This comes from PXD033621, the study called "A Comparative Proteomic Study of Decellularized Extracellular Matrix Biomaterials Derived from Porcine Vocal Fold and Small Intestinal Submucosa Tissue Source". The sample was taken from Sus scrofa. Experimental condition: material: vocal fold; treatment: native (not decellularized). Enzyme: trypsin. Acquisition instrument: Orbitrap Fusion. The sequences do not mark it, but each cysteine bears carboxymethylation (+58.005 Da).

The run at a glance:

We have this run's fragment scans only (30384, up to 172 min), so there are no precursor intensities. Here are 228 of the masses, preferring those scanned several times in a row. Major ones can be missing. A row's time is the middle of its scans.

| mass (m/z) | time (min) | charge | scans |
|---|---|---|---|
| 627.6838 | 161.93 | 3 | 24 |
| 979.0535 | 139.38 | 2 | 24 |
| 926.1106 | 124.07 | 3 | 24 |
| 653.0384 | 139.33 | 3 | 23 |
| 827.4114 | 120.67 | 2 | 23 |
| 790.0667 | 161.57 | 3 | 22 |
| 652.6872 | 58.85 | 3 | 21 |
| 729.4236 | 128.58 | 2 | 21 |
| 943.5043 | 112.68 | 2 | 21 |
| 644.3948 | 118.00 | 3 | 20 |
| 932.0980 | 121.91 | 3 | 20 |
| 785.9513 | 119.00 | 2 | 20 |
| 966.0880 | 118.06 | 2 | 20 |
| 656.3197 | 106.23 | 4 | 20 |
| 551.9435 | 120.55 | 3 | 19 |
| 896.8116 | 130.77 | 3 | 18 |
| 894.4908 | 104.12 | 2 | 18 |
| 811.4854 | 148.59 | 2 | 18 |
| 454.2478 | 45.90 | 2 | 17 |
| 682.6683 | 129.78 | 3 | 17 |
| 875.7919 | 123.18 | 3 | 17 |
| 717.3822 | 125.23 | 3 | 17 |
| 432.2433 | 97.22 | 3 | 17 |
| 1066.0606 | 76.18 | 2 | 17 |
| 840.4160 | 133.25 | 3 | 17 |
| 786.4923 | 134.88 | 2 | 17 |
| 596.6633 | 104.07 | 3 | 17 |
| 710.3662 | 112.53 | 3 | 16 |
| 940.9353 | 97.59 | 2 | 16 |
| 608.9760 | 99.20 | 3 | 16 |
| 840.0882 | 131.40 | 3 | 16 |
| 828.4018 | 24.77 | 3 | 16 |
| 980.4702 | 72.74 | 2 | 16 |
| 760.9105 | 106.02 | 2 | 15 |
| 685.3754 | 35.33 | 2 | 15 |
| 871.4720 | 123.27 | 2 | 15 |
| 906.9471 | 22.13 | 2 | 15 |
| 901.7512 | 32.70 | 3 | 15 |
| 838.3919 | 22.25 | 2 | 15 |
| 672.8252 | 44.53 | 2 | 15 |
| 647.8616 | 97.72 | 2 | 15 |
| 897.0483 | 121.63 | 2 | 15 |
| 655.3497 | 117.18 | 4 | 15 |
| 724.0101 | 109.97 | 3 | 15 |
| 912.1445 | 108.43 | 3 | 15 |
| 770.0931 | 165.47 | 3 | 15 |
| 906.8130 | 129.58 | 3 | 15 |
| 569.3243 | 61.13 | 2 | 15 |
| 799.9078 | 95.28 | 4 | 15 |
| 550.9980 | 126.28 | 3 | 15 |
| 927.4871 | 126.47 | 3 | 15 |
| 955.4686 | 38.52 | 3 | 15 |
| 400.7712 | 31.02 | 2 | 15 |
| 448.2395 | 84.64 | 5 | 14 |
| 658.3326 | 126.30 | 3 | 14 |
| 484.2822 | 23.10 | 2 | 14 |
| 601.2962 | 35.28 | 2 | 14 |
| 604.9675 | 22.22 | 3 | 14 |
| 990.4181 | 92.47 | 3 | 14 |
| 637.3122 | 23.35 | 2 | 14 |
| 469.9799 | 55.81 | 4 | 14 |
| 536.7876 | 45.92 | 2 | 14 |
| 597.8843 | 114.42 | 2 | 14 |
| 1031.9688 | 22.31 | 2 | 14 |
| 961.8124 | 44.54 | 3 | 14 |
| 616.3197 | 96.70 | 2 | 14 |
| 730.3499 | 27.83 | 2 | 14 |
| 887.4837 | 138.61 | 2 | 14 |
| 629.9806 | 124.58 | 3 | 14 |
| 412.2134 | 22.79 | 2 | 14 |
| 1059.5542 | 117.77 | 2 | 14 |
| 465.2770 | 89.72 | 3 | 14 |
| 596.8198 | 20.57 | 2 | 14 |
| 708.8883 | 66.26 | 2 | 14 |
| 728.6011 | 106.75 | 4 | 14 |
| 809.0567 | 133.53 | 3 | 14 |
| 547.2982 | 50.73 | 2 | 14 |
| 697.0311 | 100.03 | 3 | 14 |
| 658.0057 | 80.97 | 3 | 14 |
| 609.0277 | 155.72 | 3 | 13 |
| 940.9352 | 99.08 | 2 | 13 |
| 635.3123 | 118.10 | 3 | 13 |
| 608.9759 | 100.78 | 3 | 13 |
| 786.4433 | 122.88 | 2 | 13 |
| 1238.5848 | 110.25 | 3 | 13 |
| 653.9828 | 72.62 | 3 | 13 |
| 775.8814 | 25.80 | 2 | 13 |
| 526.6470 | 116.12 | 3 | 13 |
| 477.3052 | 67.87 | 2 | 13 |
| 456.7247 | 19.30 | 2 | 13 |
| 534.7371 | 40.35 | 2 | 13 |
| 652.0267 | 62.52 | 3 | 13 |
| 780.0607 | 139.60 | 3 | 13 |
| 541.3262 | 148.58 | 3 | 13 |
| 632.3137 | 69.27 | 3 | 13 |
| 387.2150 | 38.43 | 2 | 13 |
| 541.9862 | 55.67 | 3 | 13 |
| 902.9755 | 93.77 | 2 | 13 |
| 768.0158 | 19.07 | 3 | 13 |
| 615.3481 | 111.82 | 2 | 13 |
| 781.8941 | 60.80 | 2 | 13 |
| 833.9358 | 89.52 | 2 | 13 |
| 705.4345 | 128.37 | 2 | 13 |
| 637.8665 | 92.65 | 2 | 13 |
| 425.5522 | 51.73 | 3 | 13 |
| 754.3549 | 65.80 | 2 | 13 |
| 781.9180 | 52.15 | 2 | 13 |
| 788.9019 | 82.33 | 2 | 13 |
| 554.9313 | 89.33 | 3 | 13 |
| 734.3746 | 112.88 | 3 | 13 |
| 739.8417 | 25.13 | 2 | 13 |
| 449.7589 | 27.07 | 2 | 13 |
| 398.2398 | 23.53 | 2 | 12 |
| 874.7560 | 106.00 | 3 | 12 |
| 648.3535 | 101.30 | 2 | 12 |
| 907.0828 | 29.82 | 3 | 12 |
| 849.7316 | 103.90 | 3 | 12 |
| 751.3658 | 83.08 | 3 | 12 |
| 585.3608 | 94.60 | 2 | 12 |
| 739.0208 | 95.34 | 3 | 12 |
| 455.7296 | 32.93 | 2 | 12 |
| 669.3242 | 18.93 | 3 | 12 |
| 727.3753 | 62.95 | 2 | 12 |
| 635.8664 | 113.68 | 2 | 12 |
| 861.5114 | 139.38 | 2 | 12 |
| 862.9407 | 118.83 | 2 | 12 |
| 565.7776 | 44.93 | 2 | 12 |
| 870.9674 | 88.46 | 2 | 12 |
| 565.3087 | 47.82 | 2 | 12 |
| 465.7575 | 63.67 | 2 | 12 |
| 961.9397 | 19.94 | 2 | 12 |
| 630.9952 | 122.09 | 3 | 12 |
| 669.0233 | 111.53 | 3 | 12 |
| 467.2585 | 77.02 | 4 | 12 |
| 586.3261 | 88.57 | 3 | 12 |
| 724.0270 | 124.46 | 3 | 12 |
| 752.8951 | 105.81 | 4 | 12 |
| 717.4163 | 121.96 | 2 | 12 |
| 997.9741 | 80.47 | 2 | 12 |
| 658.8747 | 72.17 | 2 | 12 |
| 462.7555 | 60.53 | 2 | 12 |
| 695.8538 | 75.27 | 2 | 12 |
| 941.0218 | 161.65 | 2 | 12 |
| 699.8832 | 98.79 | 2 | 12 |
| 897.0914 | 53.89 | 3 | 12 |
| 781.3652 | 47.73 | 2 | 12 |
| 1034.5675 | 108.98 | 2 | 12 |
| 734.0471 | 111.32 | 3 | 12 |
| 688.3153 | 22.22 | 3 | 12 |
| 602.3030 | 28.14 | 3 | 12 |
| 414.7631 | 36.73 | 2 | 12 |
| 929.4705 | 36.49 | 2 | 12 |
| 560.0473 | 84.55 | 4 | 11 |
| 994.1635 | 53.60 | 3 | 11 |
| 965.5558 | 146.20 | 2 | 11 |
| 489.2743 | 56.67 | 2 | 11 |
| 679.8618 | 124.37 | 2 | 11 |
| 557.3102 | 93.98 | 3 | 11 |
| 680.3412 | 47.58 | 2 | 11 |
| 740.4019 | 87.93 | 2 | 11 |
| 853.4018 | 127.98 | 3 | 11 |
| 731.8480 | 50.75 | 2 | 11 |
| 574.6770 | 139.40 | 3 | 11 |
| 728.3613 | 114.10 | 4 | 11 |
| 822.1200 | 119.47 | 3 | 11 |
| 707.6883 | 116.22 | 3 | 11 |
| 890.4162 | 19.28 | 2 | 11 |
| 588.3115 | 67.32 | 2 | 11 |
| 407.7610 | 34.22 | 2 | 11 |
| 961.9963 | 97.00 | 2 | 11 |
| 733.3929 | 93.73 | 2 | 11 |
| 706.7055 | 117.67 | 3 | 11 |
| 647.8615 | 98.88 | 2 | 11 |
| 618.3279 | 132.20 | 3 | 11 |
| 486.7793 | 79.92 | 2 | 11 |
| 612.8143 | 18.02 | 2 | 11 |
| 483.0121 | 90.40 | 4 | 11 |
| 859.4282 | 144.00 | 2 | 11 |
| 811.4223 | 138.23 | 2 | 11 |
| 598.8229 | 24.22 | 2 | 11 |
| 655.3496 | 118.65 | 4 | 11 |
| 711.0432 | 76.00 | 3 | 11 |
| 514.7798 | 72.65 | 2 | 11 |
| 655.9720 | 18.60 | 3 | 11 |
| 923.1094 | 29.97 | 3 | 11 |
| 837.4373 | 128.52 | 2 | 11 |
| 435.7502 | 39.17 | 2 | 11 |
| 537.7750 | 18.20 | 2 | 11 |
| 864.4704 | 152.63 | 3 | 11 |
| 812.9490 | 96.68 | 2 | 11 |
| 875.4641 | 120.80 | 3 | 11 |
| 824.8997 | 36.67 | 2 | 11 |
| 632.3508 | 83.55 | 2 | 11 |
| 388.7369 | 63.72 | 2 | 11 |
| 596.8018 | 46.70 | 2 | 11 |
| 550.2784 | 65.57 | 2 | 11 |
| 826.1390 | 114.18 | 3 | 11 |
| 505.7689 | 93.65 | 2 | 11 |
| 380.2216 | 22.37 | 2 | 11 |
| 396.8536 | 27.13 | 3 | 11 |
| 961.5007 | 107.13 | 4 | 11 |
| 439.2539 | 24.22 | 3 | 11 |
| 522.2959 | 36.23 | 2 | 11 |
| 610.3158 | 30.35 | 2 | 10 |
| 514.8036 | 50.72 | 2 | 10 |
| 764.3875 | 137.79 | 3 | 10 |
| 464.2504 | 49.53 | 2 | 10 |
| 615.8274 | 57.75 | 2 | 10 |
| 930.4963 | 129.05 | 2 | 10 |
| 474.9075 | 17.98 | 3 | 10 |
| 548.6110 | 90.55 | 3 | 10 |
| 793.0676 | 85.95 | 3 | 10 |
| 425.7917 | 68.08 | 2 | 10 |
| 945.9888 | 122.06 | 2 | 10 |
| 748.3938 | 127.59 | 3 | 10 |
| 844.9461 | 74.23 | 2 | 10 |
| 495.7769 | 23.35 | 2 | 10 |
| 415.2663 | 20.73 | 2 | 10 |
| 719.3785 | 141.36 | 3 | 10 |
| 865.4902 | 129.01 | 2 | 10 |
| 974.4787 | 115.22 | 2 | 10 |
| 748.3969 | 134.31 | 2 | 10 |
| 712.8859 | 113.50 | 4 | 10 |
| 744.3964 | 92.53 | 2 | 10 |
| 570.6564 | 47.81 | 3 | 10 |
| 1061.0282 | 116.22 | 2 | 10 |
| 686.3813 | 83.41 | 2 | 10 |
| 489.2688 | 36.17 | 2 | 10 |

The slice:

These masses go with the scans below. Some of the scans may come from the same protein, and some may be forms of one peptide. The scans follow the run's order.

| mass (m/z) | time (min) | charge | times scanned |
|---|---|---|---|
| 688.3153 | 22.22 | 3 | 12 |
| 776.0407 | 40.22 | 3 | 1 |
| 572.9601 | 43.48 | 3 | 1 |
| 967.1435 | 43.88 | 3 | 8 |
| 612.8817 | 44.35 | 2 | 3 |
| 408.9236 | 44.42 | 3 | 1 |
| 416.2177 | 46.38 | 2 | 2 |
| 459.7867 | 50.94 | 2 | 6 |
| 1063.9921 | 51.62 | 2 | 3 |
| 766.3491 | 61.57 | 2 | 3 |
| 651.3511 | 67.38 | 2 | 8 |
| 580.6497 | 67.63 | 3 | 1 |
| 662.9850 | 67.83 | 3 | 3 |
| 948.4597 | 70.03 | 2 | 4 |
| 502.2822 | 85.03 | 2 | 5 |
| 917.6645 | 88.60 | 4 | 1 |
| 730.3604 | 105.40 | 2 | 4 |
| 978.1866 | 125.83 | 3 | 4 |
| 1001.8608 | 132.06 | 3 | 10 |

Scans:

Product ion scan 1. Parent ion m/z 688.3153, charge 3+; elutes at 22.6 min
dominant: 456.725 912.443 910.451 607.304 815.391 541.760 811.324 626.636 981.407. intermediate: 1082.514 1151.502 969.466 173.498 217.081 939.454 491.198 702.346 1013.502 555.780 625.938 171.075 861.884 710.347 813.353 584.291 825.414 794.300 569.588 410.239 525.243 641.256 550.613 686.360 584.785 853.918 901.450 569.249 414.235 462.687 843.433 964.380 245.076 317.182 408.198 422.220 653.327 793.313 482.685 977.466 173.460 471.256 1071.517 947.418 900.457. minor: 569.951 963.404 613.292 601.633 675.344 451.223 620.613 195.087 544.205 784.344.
Peaks accounted for: no ion series assigned
ID: unidentified

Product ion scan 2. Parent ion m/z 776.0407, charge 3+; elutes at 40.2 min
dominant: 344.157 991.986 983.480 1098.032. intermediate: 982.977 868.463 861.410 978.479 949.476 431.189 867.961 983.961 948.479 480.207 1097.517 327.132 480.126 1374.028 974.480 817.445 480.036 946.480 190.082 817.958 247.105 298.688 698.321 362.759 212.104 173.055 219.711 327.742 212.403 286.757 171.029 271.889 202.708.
Peaks accounted for: y2 at 190.08 | y3 at 247.11 | y4 at 344.16 | y5 at 431.19 | b15^2 at 817.45 | b16^2 at 867.96 | b17^2 at 948.48 | b18^2 at 991.99 | y2-17 at 173.06 | y4-17 at 327.13 | b18-18^2 at 982.98 | b18-17^2 at 983.48 | internal-NP at 212.10 | b16^2 isotope at 868.46
ID: AKGLNPDIVRPQQSETCSPGGN
Certainty: probable, 90%
Protein: Lipocalin-1 (LCN1, P53715)

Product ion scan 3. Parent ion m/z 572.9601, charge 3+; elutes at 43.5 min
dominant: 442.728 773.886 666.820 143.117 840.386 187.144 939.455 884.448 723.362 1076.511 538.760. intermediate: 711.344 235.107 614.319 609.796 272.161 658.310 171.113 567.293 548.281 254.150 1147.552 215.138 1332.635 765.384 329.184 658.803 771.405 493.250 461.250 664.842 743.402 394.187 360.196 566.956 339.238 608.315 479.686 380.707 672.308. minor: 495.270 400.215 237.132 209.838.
Peaks accounted for: y3 at 360.20 | y4 at 461.25 | y5 at 548.28 | y6 at 711.34 | y7 at 840.39 | y8 at 939.46 | y9 at 1076.51 | y9^2 at 538.76 | y10 at 1147.55 | y11^2 at 609.80 | y12 at 1332.64 | y12^2 at 666.82 | y13^2 at 723.36 | y14^2 at 773.89 | b2 at 171.11 | b3 at 272.16 | y12-17^2 at 658.31 | b3-18 at 254.15 | b8-18^2 at 380.71 | a2 at 143.12 | precursor-18^3 at 566.96 | internal-IT-28 at 187.14 | internal-IT at 215.14 | internal-TIN at 329.18 | internal-NAAH at 394.19 | precursor-18^3 isotope at 567.29
ID: GITINAAHVEYSTANR
Certainty: secure, 99%
Protein: Elongation factor Tu (A0A4X1UAP2)

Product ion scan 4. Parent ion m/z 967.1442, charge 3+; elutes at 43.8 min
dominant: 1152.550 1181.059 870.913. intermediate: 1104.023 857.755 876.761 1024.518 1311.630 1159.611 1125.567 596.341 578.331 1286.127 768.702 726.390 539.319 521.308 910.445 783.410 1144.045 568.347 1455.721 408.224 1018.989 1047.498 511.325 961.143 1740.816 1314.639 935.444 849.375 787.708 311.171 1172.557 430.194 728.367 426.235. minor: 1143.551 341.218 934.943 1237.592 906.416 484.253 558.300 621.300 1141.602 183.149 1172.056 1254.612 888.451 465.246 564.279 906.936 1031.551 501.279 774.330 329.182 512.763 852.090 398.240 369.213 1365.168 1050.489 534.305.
Peaks accounted for: no ion series assigned
ID: unidentified

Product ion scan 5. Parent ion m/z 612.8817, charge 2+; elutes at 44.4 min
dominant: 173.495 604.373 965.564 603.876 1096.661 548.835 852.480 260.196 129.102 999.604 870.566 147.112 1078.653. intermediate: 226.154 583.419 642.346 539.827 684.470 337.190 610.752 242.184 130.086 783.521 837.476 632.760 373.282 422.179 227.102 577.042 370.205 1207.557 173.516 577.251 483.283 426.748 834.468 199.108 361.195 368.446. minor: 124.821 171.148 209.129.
Peaks accounted for: y1 at 147.11 | y2 at 260.20 | y3 at 373.28 | y5 at 583.42 | y6 at 684.47 | y7 at 783.52 | y8 at 870.57 | y9 at 999.60 | y10 at 1096.66 | y10^2 at 548.84 | b2 at 226.15 | b6 at 642.35 | b7^2 at 370.21 | b8 at 852.48 | b8^2 at 426.75 | b9 at 965.56 | b9^2 at 483.28 | b10 at 1078.65 | b10^2 at 539.83 | y1-18 at 129.10 | y1-17 at 130.09 | y2-18 at 242.18 | b2-17 at 209.13 | b3-18 at 337.19 | b7-18^2 at 361.20 | b8-18 at 834.47 | precursor-18^2 at 603.88 | precursor-17^2 at 604.37 | internal-TP at 199.11 | internal-PE at 227.10
ID: KPESVTPLILK
Certainty: secure, 99%
Protein: Lipocalin-1 (LCN1, P53715)

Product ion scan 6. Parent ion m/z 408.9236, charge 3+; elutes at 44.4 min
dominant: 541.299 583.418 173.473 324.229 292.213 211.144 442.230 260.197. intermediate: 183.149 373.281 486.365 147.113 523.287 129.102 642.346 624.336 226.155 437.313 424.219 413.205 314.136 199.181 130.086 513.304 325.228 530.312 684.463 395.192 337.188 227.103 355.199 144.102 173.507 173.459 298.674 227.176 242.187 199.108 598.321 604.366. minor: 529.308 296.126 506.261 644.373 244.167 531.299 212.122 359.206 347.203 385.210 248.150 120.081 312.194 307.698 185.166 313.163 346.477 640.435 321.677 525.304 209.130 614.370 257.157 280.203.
The same neutral mass as scan 5, in a different charge state and at about the same time. Recurring here: scan 5's b2, b6, y1, y2, y3, y5 and y6.
Peaks accounted for: y1 at 147.11 | y2 at 260.20 | y3 at 373.28 | y4 at 486.37 | y5 at 583.42 | y5^2 at 292.21 | y6 at 684.46 | b2 at 226.16 | b3 at 355.20 | b4 at 442.23 | b5 at 541.30 | b6 at 642.35 | b6^2 at 321.68 | y1-18 at 129.10 | y1-17 at 130.09 | y2-18 at 242.19 | b2-17 at 209.13 | b3-18 at 337.19 | b4-18 at 424.22 | b5-18 at 523.29 | b6-18 at 624.34 | b6-17^2 at 313.16 | a5 at 513.30 | internal-PL-28 at 183.15 | internal-TP at 199.11 | internal-LI-28 at 199.18 | internal-PL at 211.14 | internal-PE at 227.10 | internal-LI at 227.18 | internal-PES-18 at 296.13 | internal-TPL at 312.19 | internal-PES at 314.14 | internal-PLI at 324.23 | internal-SVTP at 385.21 | internal-PESV at 413.21 | internal-PLIL at 437.31
ID: KPESVTPLILK
Certainty: secure, 99%
Protein: Lipocalin-1 (LCN1, P53715)

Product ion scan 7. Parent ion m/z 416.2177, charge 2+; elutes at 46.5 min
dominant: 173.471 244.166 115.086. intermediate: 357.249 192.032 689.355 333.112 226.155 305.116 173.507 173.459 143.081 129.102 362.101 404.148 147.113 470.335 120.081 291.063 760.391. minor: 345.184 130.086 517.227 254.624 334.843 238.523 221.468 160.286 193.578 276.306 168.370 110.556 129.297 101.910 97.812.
Peaks accounted for: y1 at 147.11 | y2 at 244.17 | y3 at 357.25 | y6 at 760.39 | y1-18 at 129.10 | y1-17 at 130.09 | y2-18 at 226.16 | internal-LEC at 404.15
ID: ALECLPK
Certainty: favoured, 75%
Protein: Protein RRP5 homolog (PDCD11, A0A8D1XGP3), if the peptide is right

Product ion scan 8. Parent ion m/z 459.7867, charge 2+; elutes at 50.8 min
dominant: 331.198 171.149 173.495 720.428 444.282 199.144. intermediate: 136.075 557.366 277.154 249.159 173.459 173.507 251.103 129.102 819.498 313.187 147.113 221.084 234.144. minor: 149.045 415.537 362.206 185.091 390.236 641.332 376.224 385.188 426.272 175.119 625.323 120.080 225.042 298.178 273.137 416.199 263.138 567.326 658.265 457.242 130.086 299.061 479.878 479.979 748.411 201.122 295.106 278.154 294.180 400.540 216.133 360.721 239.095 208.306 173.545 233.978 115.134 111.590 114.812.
Peaks accounted for: y1 at 147.11 | y2 at 234.14 | y3 at 331.20 | y4 at 444.28 | y5 at 557.37 | y6 at 720.43 | y6^2 at 360.72 | y7 at 819.50 | b2 at 199.14 | b3 at 362.21 | y1-18 at 129.10 | y1-17 at 130.09 | y2-18 at 216.13 | y3-18 at 313.19 | y4-18 at 426.27 | a2 at 171.15 | internal-PS at 185.09 | internal-YI-28 at 249.16 | internal-VY at 263.14 | internal-YI at 277.15 | internal-LPS at 298.18 | internal-VYI at 376.22 | internal-YIL at 390.24 | Imm-Y at 136.08
ID: VVYILPSK
Certainty: secure, 99%
Protein: Lipocalin-1 (LCN1, P53715)

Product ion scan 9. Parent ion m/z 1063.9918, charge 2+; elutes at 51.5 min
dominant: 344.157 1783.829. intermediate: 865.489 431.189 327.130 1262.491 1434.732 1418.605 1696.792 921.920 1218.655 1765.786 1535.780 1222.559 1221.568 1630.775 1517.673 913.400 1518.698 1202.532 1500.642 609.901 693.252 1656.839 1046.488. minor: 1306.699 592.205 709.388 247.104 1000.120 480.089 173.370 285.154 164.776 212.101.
Compared with scan 2, this peptide measures about 199.13 Da lighter. Shared peaks include scan 2's y3, y4 and y5.
Peaks accounted for: y3 at 247.10 | y4 at 344.16 | y5 at 431.19 | y6 at 592.21 | y7 at 693.25 | y12 at 1262.49 | y13 at 1418.61 | y14 at 1517.67 | y17^2 at 921.92 | b3 at 285.15 | b7 at 709.39 | b8 at 865.49 | b11 at 1218.66 | b13 at 1434.73 | b14 at 1535.78 | b15 at 1696.79 | b16 at 1783.83 | y4-17 at 327.13 | y14-17 at 1500.64 | y17-17^2 at 913.40 | internal-NP at 212.10
ID: GLNPDIVRPQQSETCSPGGN
Certainty: secure, 99%
Protein: Lipocalin-1 (LCN1, P53715)

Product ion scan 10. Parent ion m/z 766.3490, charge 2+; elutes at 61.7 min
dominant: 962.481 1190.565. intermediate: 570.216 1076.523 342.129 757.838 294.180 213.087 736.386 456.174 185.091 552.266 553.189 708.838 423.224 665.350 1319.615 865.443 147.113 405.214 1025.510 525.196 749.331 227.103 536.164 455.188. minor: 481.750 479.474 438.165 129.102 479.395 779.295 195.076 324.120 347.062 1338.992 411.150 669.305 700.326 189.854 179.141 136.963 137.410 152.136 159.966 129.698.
Peaks accounted for: y1 at 147.11 | y2 at 294.18 | y3 at 423.22 | y4 at 552.27 | y5 at 665.35 | y6 at 736.39 | y8 at 962.48 | y8^2 at 481.75 | y9 at 1076.52 | y10 at 1190.57 | y11 at 1319.62 | y12^2 at 708.84 | b2 at 213.09 | b3 at 342.13 | b4 at 456.17 | b5 at 570.22 | y1-18 at 129.10 | y3-18 at 405.21 | y12-17^2 at 700.33 | b2-18 at 195.08 | b3-18 at 324.12 | b4-18 at 438.17 | b5-17 at 553.19 | b7-17 at 779.30 | a2 at 185.09 | precursor-17^2 at 757.84 | internal-PE at 227.10 | internal-PENN at 455.19 | internal-PEALEE at 669.31
ID: DPENNPEALEEFK
Certainty: secure, 99%
Protein: Lipocalin-1 (LCN1, P53715)

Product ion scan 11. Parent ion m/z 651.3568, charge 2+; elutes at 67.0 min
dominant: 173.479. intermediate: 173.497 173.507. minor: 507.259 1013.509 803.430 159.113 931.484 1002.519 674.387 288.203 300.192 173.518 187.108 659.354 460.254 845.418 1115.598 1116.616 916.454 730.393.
Peaks accounted for: y2 at 288.20 | y4 at 460.25 | y6 at 674.39 | y7 at 803.43 | y8 at 931.48 | y9 at 1002.52 | y10 at 1115.60 | b2 at 187.11 | b3 at 300.19 | a2 at 159.11
ID: SVLAQETLGDLR
Certainty: secure, 99%
Protein: Trans-1,2-dihydrobenzene-1,2-diol dehydrogenase (DHDH, Q9TV69)

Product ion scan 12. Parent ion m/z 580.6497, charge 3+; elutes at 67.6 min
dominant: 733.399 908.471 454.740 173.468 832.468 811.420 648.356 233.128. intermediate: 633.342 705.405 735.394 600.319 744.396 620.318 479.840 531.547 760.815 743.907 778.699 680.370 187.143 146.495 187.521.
Peaks accounted for: y6 at 648.36 | y7 at 811.42 | y8 at 908.47 | y8^2 at 454.74 | b7 at 620.32 | b8 at 733.40 | b9 at 832.47 | a8 at 705.41
ID: GGGTHPLLVPYDTLTAK
Certainty: probable, 90%
Protein: Ryanodine receptor 1 (RYR1, P16960)

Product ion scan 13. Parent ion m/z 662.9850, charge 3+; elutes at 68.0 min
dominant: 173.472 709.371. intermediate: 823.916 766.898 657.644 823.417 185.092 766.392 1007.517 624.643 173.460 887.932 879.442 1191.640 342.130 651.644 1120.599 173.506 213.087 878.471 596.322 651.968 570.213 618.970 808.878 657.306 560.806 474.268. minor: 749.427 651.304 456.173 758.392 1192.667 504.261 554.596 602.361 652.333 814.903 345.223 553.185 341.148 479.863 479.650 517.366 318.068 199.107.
Compared with scan 10, this peptide measures about 455.25 Da heavier. The peaks in common include scan 10's b2, b3, b4 and b5. Moved by the same mass: scan 10's y1 to 602.36 (y5 here), y2 to 749.43 (y6 here), y3 to 878.47 (y7 here), y4 to 1007.52 (y8 here), y5 to 1120.60 (y9 here).
Peaks accounted for: y3 at 345.22 | y4 at 474.27 | y5 at 602.36 | y6 at 749.43 | y7 at 878.47 | y8 at 1007.52 | y8^2 at 504.26 | y9 at 1120.60 | y9^2 at 560.81 | y10 at 1191.64 | y10^2 at 596.32 | y12^2 at 709.37 | y13^2 at 766.39 | y14^2 at 823.42 | y15^2 at 887.93 | y16^3 at 624.64 | b2 at 213.09 | b3 at 342.13 | b4 at 456.17 | b5 at 570.21 | y11-17^2 at 652.33 | y14-17^2 at 814.90 | b5-17 at 553.19 | a2 at 185.09 | precursor-17^3 at 657.31 | internal-PEN at 341.15 | y13^2 isotope at 766.90 | y14^2 isotope at 823.92
ID: DPENNPEALEEFKEVAR
Certainty: secure, 99%
Protein: Lipocalin-1 (LCN1, P53715)

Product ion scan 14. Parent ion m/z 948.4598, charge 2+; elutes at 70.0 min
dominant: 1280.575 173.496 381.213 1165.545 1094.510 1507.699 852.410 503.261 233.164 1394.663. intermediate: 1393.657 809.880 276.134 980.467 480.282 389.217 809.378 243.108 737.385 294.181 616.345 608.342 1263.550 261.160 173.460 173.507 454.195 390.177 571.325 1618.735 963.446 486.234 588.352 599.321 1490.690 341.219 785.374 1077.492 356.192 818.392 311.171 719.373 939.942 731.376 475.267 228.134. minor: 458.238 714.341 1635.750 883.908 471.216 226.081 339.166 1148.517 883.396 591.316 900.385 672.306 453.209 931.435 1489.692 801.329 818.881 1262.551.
Peaks accounted for: y2 at 294.18 | y3 at 381.21 | y4 at 480.28 | y5 at 608.34 | y6 at 737.39 | y7 at 852.41 | y8 at 980.47 | y9 at 1094.51 | y10 at 1165.55 | y11 at 1280.58 | y12 at 1393.66 | y13 at 1507.70 | y14 at 1635.75 | b2 at 261.16 | b3 at 389.22 | b4 at 503.26 | b5 at 616.35 | b6 at 731.38 | y5-17 at 591.32 | y6-18 at 719.37 | y8-17 at 963.45 | y9-17 at 1077.49 | y10-17 at 1148.52 | y11-17 at 1263.55 | y13-18 at 1489.69 | y14-17 at 1618.74 | y14-18^2 at 809.38 | b4-17 at 486.23 | b5-17 at 599.32 | b6-17 at 714.34 | a2 at 233.16 | a4 at 475.27 | a5 at 588.35 | precursor-17^2 at 939.94 | internal-NL at 228.13 | internal-QN at 243.11 | internal-FQ at 276.13 | internal-QNL at 356.19 | internal-FQN at 390.18 | internal-QNLD at 471.22 | y14-18^2 isotope at 809.88 | y12 isotope at 1394.66
ID: IFQNLDANQDEQVSFK
Certainty: secure, 99%
Protein: Protein S100-A12 (S100A12, P80310)

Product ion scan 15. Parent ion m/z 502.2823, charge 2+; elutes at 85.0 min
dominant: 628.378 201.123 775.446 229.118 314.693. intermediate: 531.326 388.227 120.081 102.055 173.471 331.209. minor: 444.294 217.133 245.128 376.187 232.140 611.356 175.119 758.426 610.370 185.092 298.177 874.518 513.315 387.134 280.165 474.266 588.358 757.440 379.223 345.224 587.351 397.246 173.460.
Peaks accounted for: no ion series assigned
ID: no peptide assigned

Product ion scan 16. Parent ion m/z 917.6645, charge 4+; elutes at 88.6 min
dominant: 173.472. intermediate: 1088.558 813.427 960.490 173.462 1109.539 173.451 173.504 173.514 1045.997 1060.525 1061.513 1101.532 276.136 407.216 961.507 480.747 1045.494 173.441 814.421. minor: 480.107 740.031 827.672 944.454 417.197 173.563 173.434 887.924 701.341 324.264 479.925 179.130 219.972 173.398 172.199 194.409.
Peaks accounted for: no ion series assigned
ID: none found

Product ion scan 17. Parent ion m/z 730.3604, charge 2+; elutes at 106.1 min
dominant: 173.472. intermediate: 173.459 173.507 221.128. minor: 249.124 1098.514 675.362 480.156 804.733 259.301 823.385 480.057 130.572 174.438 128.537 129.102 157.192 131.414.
Peaks accounted for: y6 at 675.36 | b2 at 249.12 | b9 at 1098.51 | y1-18 at 129.10 | a2 at 221.13
ID: TFLCYVIEAQSK
Certainty: probable, 90%
Protein: mRNA(cytosine(6666)) deaminase (APOBEC2, A0A8D0XF77)

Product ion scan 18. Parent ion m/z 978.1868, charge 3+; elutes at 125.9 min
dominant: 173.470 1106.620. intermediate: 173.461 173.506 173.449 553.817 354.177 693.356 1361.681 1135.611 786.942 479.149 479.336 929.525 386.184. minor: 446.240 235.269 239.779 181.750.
Peaks accounted for: no ion series assigned
ID: unidentified

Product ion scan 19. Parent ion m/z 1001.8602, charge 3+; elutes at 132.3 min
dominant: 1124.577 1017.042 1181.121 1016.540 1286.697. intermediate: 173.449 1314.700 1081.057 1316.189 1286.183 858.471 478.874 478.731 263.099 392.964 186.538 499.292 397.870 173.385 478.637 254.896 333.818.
Peaks accounted for: y17^2 at 1016.54 | y18^2 at 1081.06 | y19^2 at 1124.58 | y20^2 at 1181.12 | y22^2 at 1286.18 | y23^2 at 1314.70 | b2 at 263.10 | y17^2 isotope at 1017.04
ID: FDLGPLLSEPLVLYNQNLSNRPSFNR
Certainty: probable, 90%
Protein: Myozenin-1 (MYOZ1, Q4PS85)

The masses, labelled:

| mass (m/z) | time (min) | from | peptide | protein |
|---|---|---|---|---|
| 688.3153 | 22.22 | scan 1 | unknown | - |
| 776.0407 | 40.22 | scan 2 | AKGLNPDIVRPQQSETCSPGGN | LCN1 |
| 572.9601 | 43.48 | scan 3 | GITINAAHVEYSTANR | Elongation factor Tu (A0A4X1UAP2) |
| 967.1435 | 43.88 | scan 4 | unknown | - |
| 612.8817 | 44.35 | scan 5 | KPESVTPLILK | LCN1 |
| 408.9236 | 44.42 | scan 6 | KPESVTPLILK | LCN1 |
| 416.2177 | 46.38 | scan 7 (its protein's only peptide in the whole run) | ALECLPK (uncertain) | PDCD11, if the peptide is right (rests on one peptide) |
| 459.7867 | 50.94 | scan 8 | VVYILPSK | LCN1 |
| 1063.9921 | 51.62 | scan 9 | GLNPDIVRPQQSETCSPGGN | LCN1 |
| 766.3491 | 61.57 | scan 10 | DPENNPEALEEFK | LCN1 |
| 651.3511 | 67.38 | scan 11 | SVLAQETLGDLR | DHDH |
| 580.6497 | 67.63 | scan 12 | GGGTHPLLVPYDTLTAK | RYR1 |
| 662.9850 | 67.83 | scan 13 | DPENNPEALEEFKEVAR | LCN1 |
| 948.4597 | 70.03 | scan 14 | IFQNLDANQDEQVSFK | S100A12 |
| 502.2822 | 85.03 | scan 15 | unknown | - |
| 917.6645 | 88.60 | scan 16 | unknown | - |
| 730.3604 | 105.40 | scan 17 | TFLCYVIEAQSK | APOBEC2 |
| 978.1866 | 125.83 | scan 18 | unknown | - |
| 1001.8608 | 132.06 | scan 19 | FDLGPLLSEPLVLYNQNLSNRPSFNR | MYOZ1 |

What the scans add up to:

- Scans 2, 5, 6, 8, 9, 10 and 13: 6 peptides of Lipocalin-1 (LCN1, P53715). These scans cover residues 51-61, 104-111 and 138-176 of its 176 residues.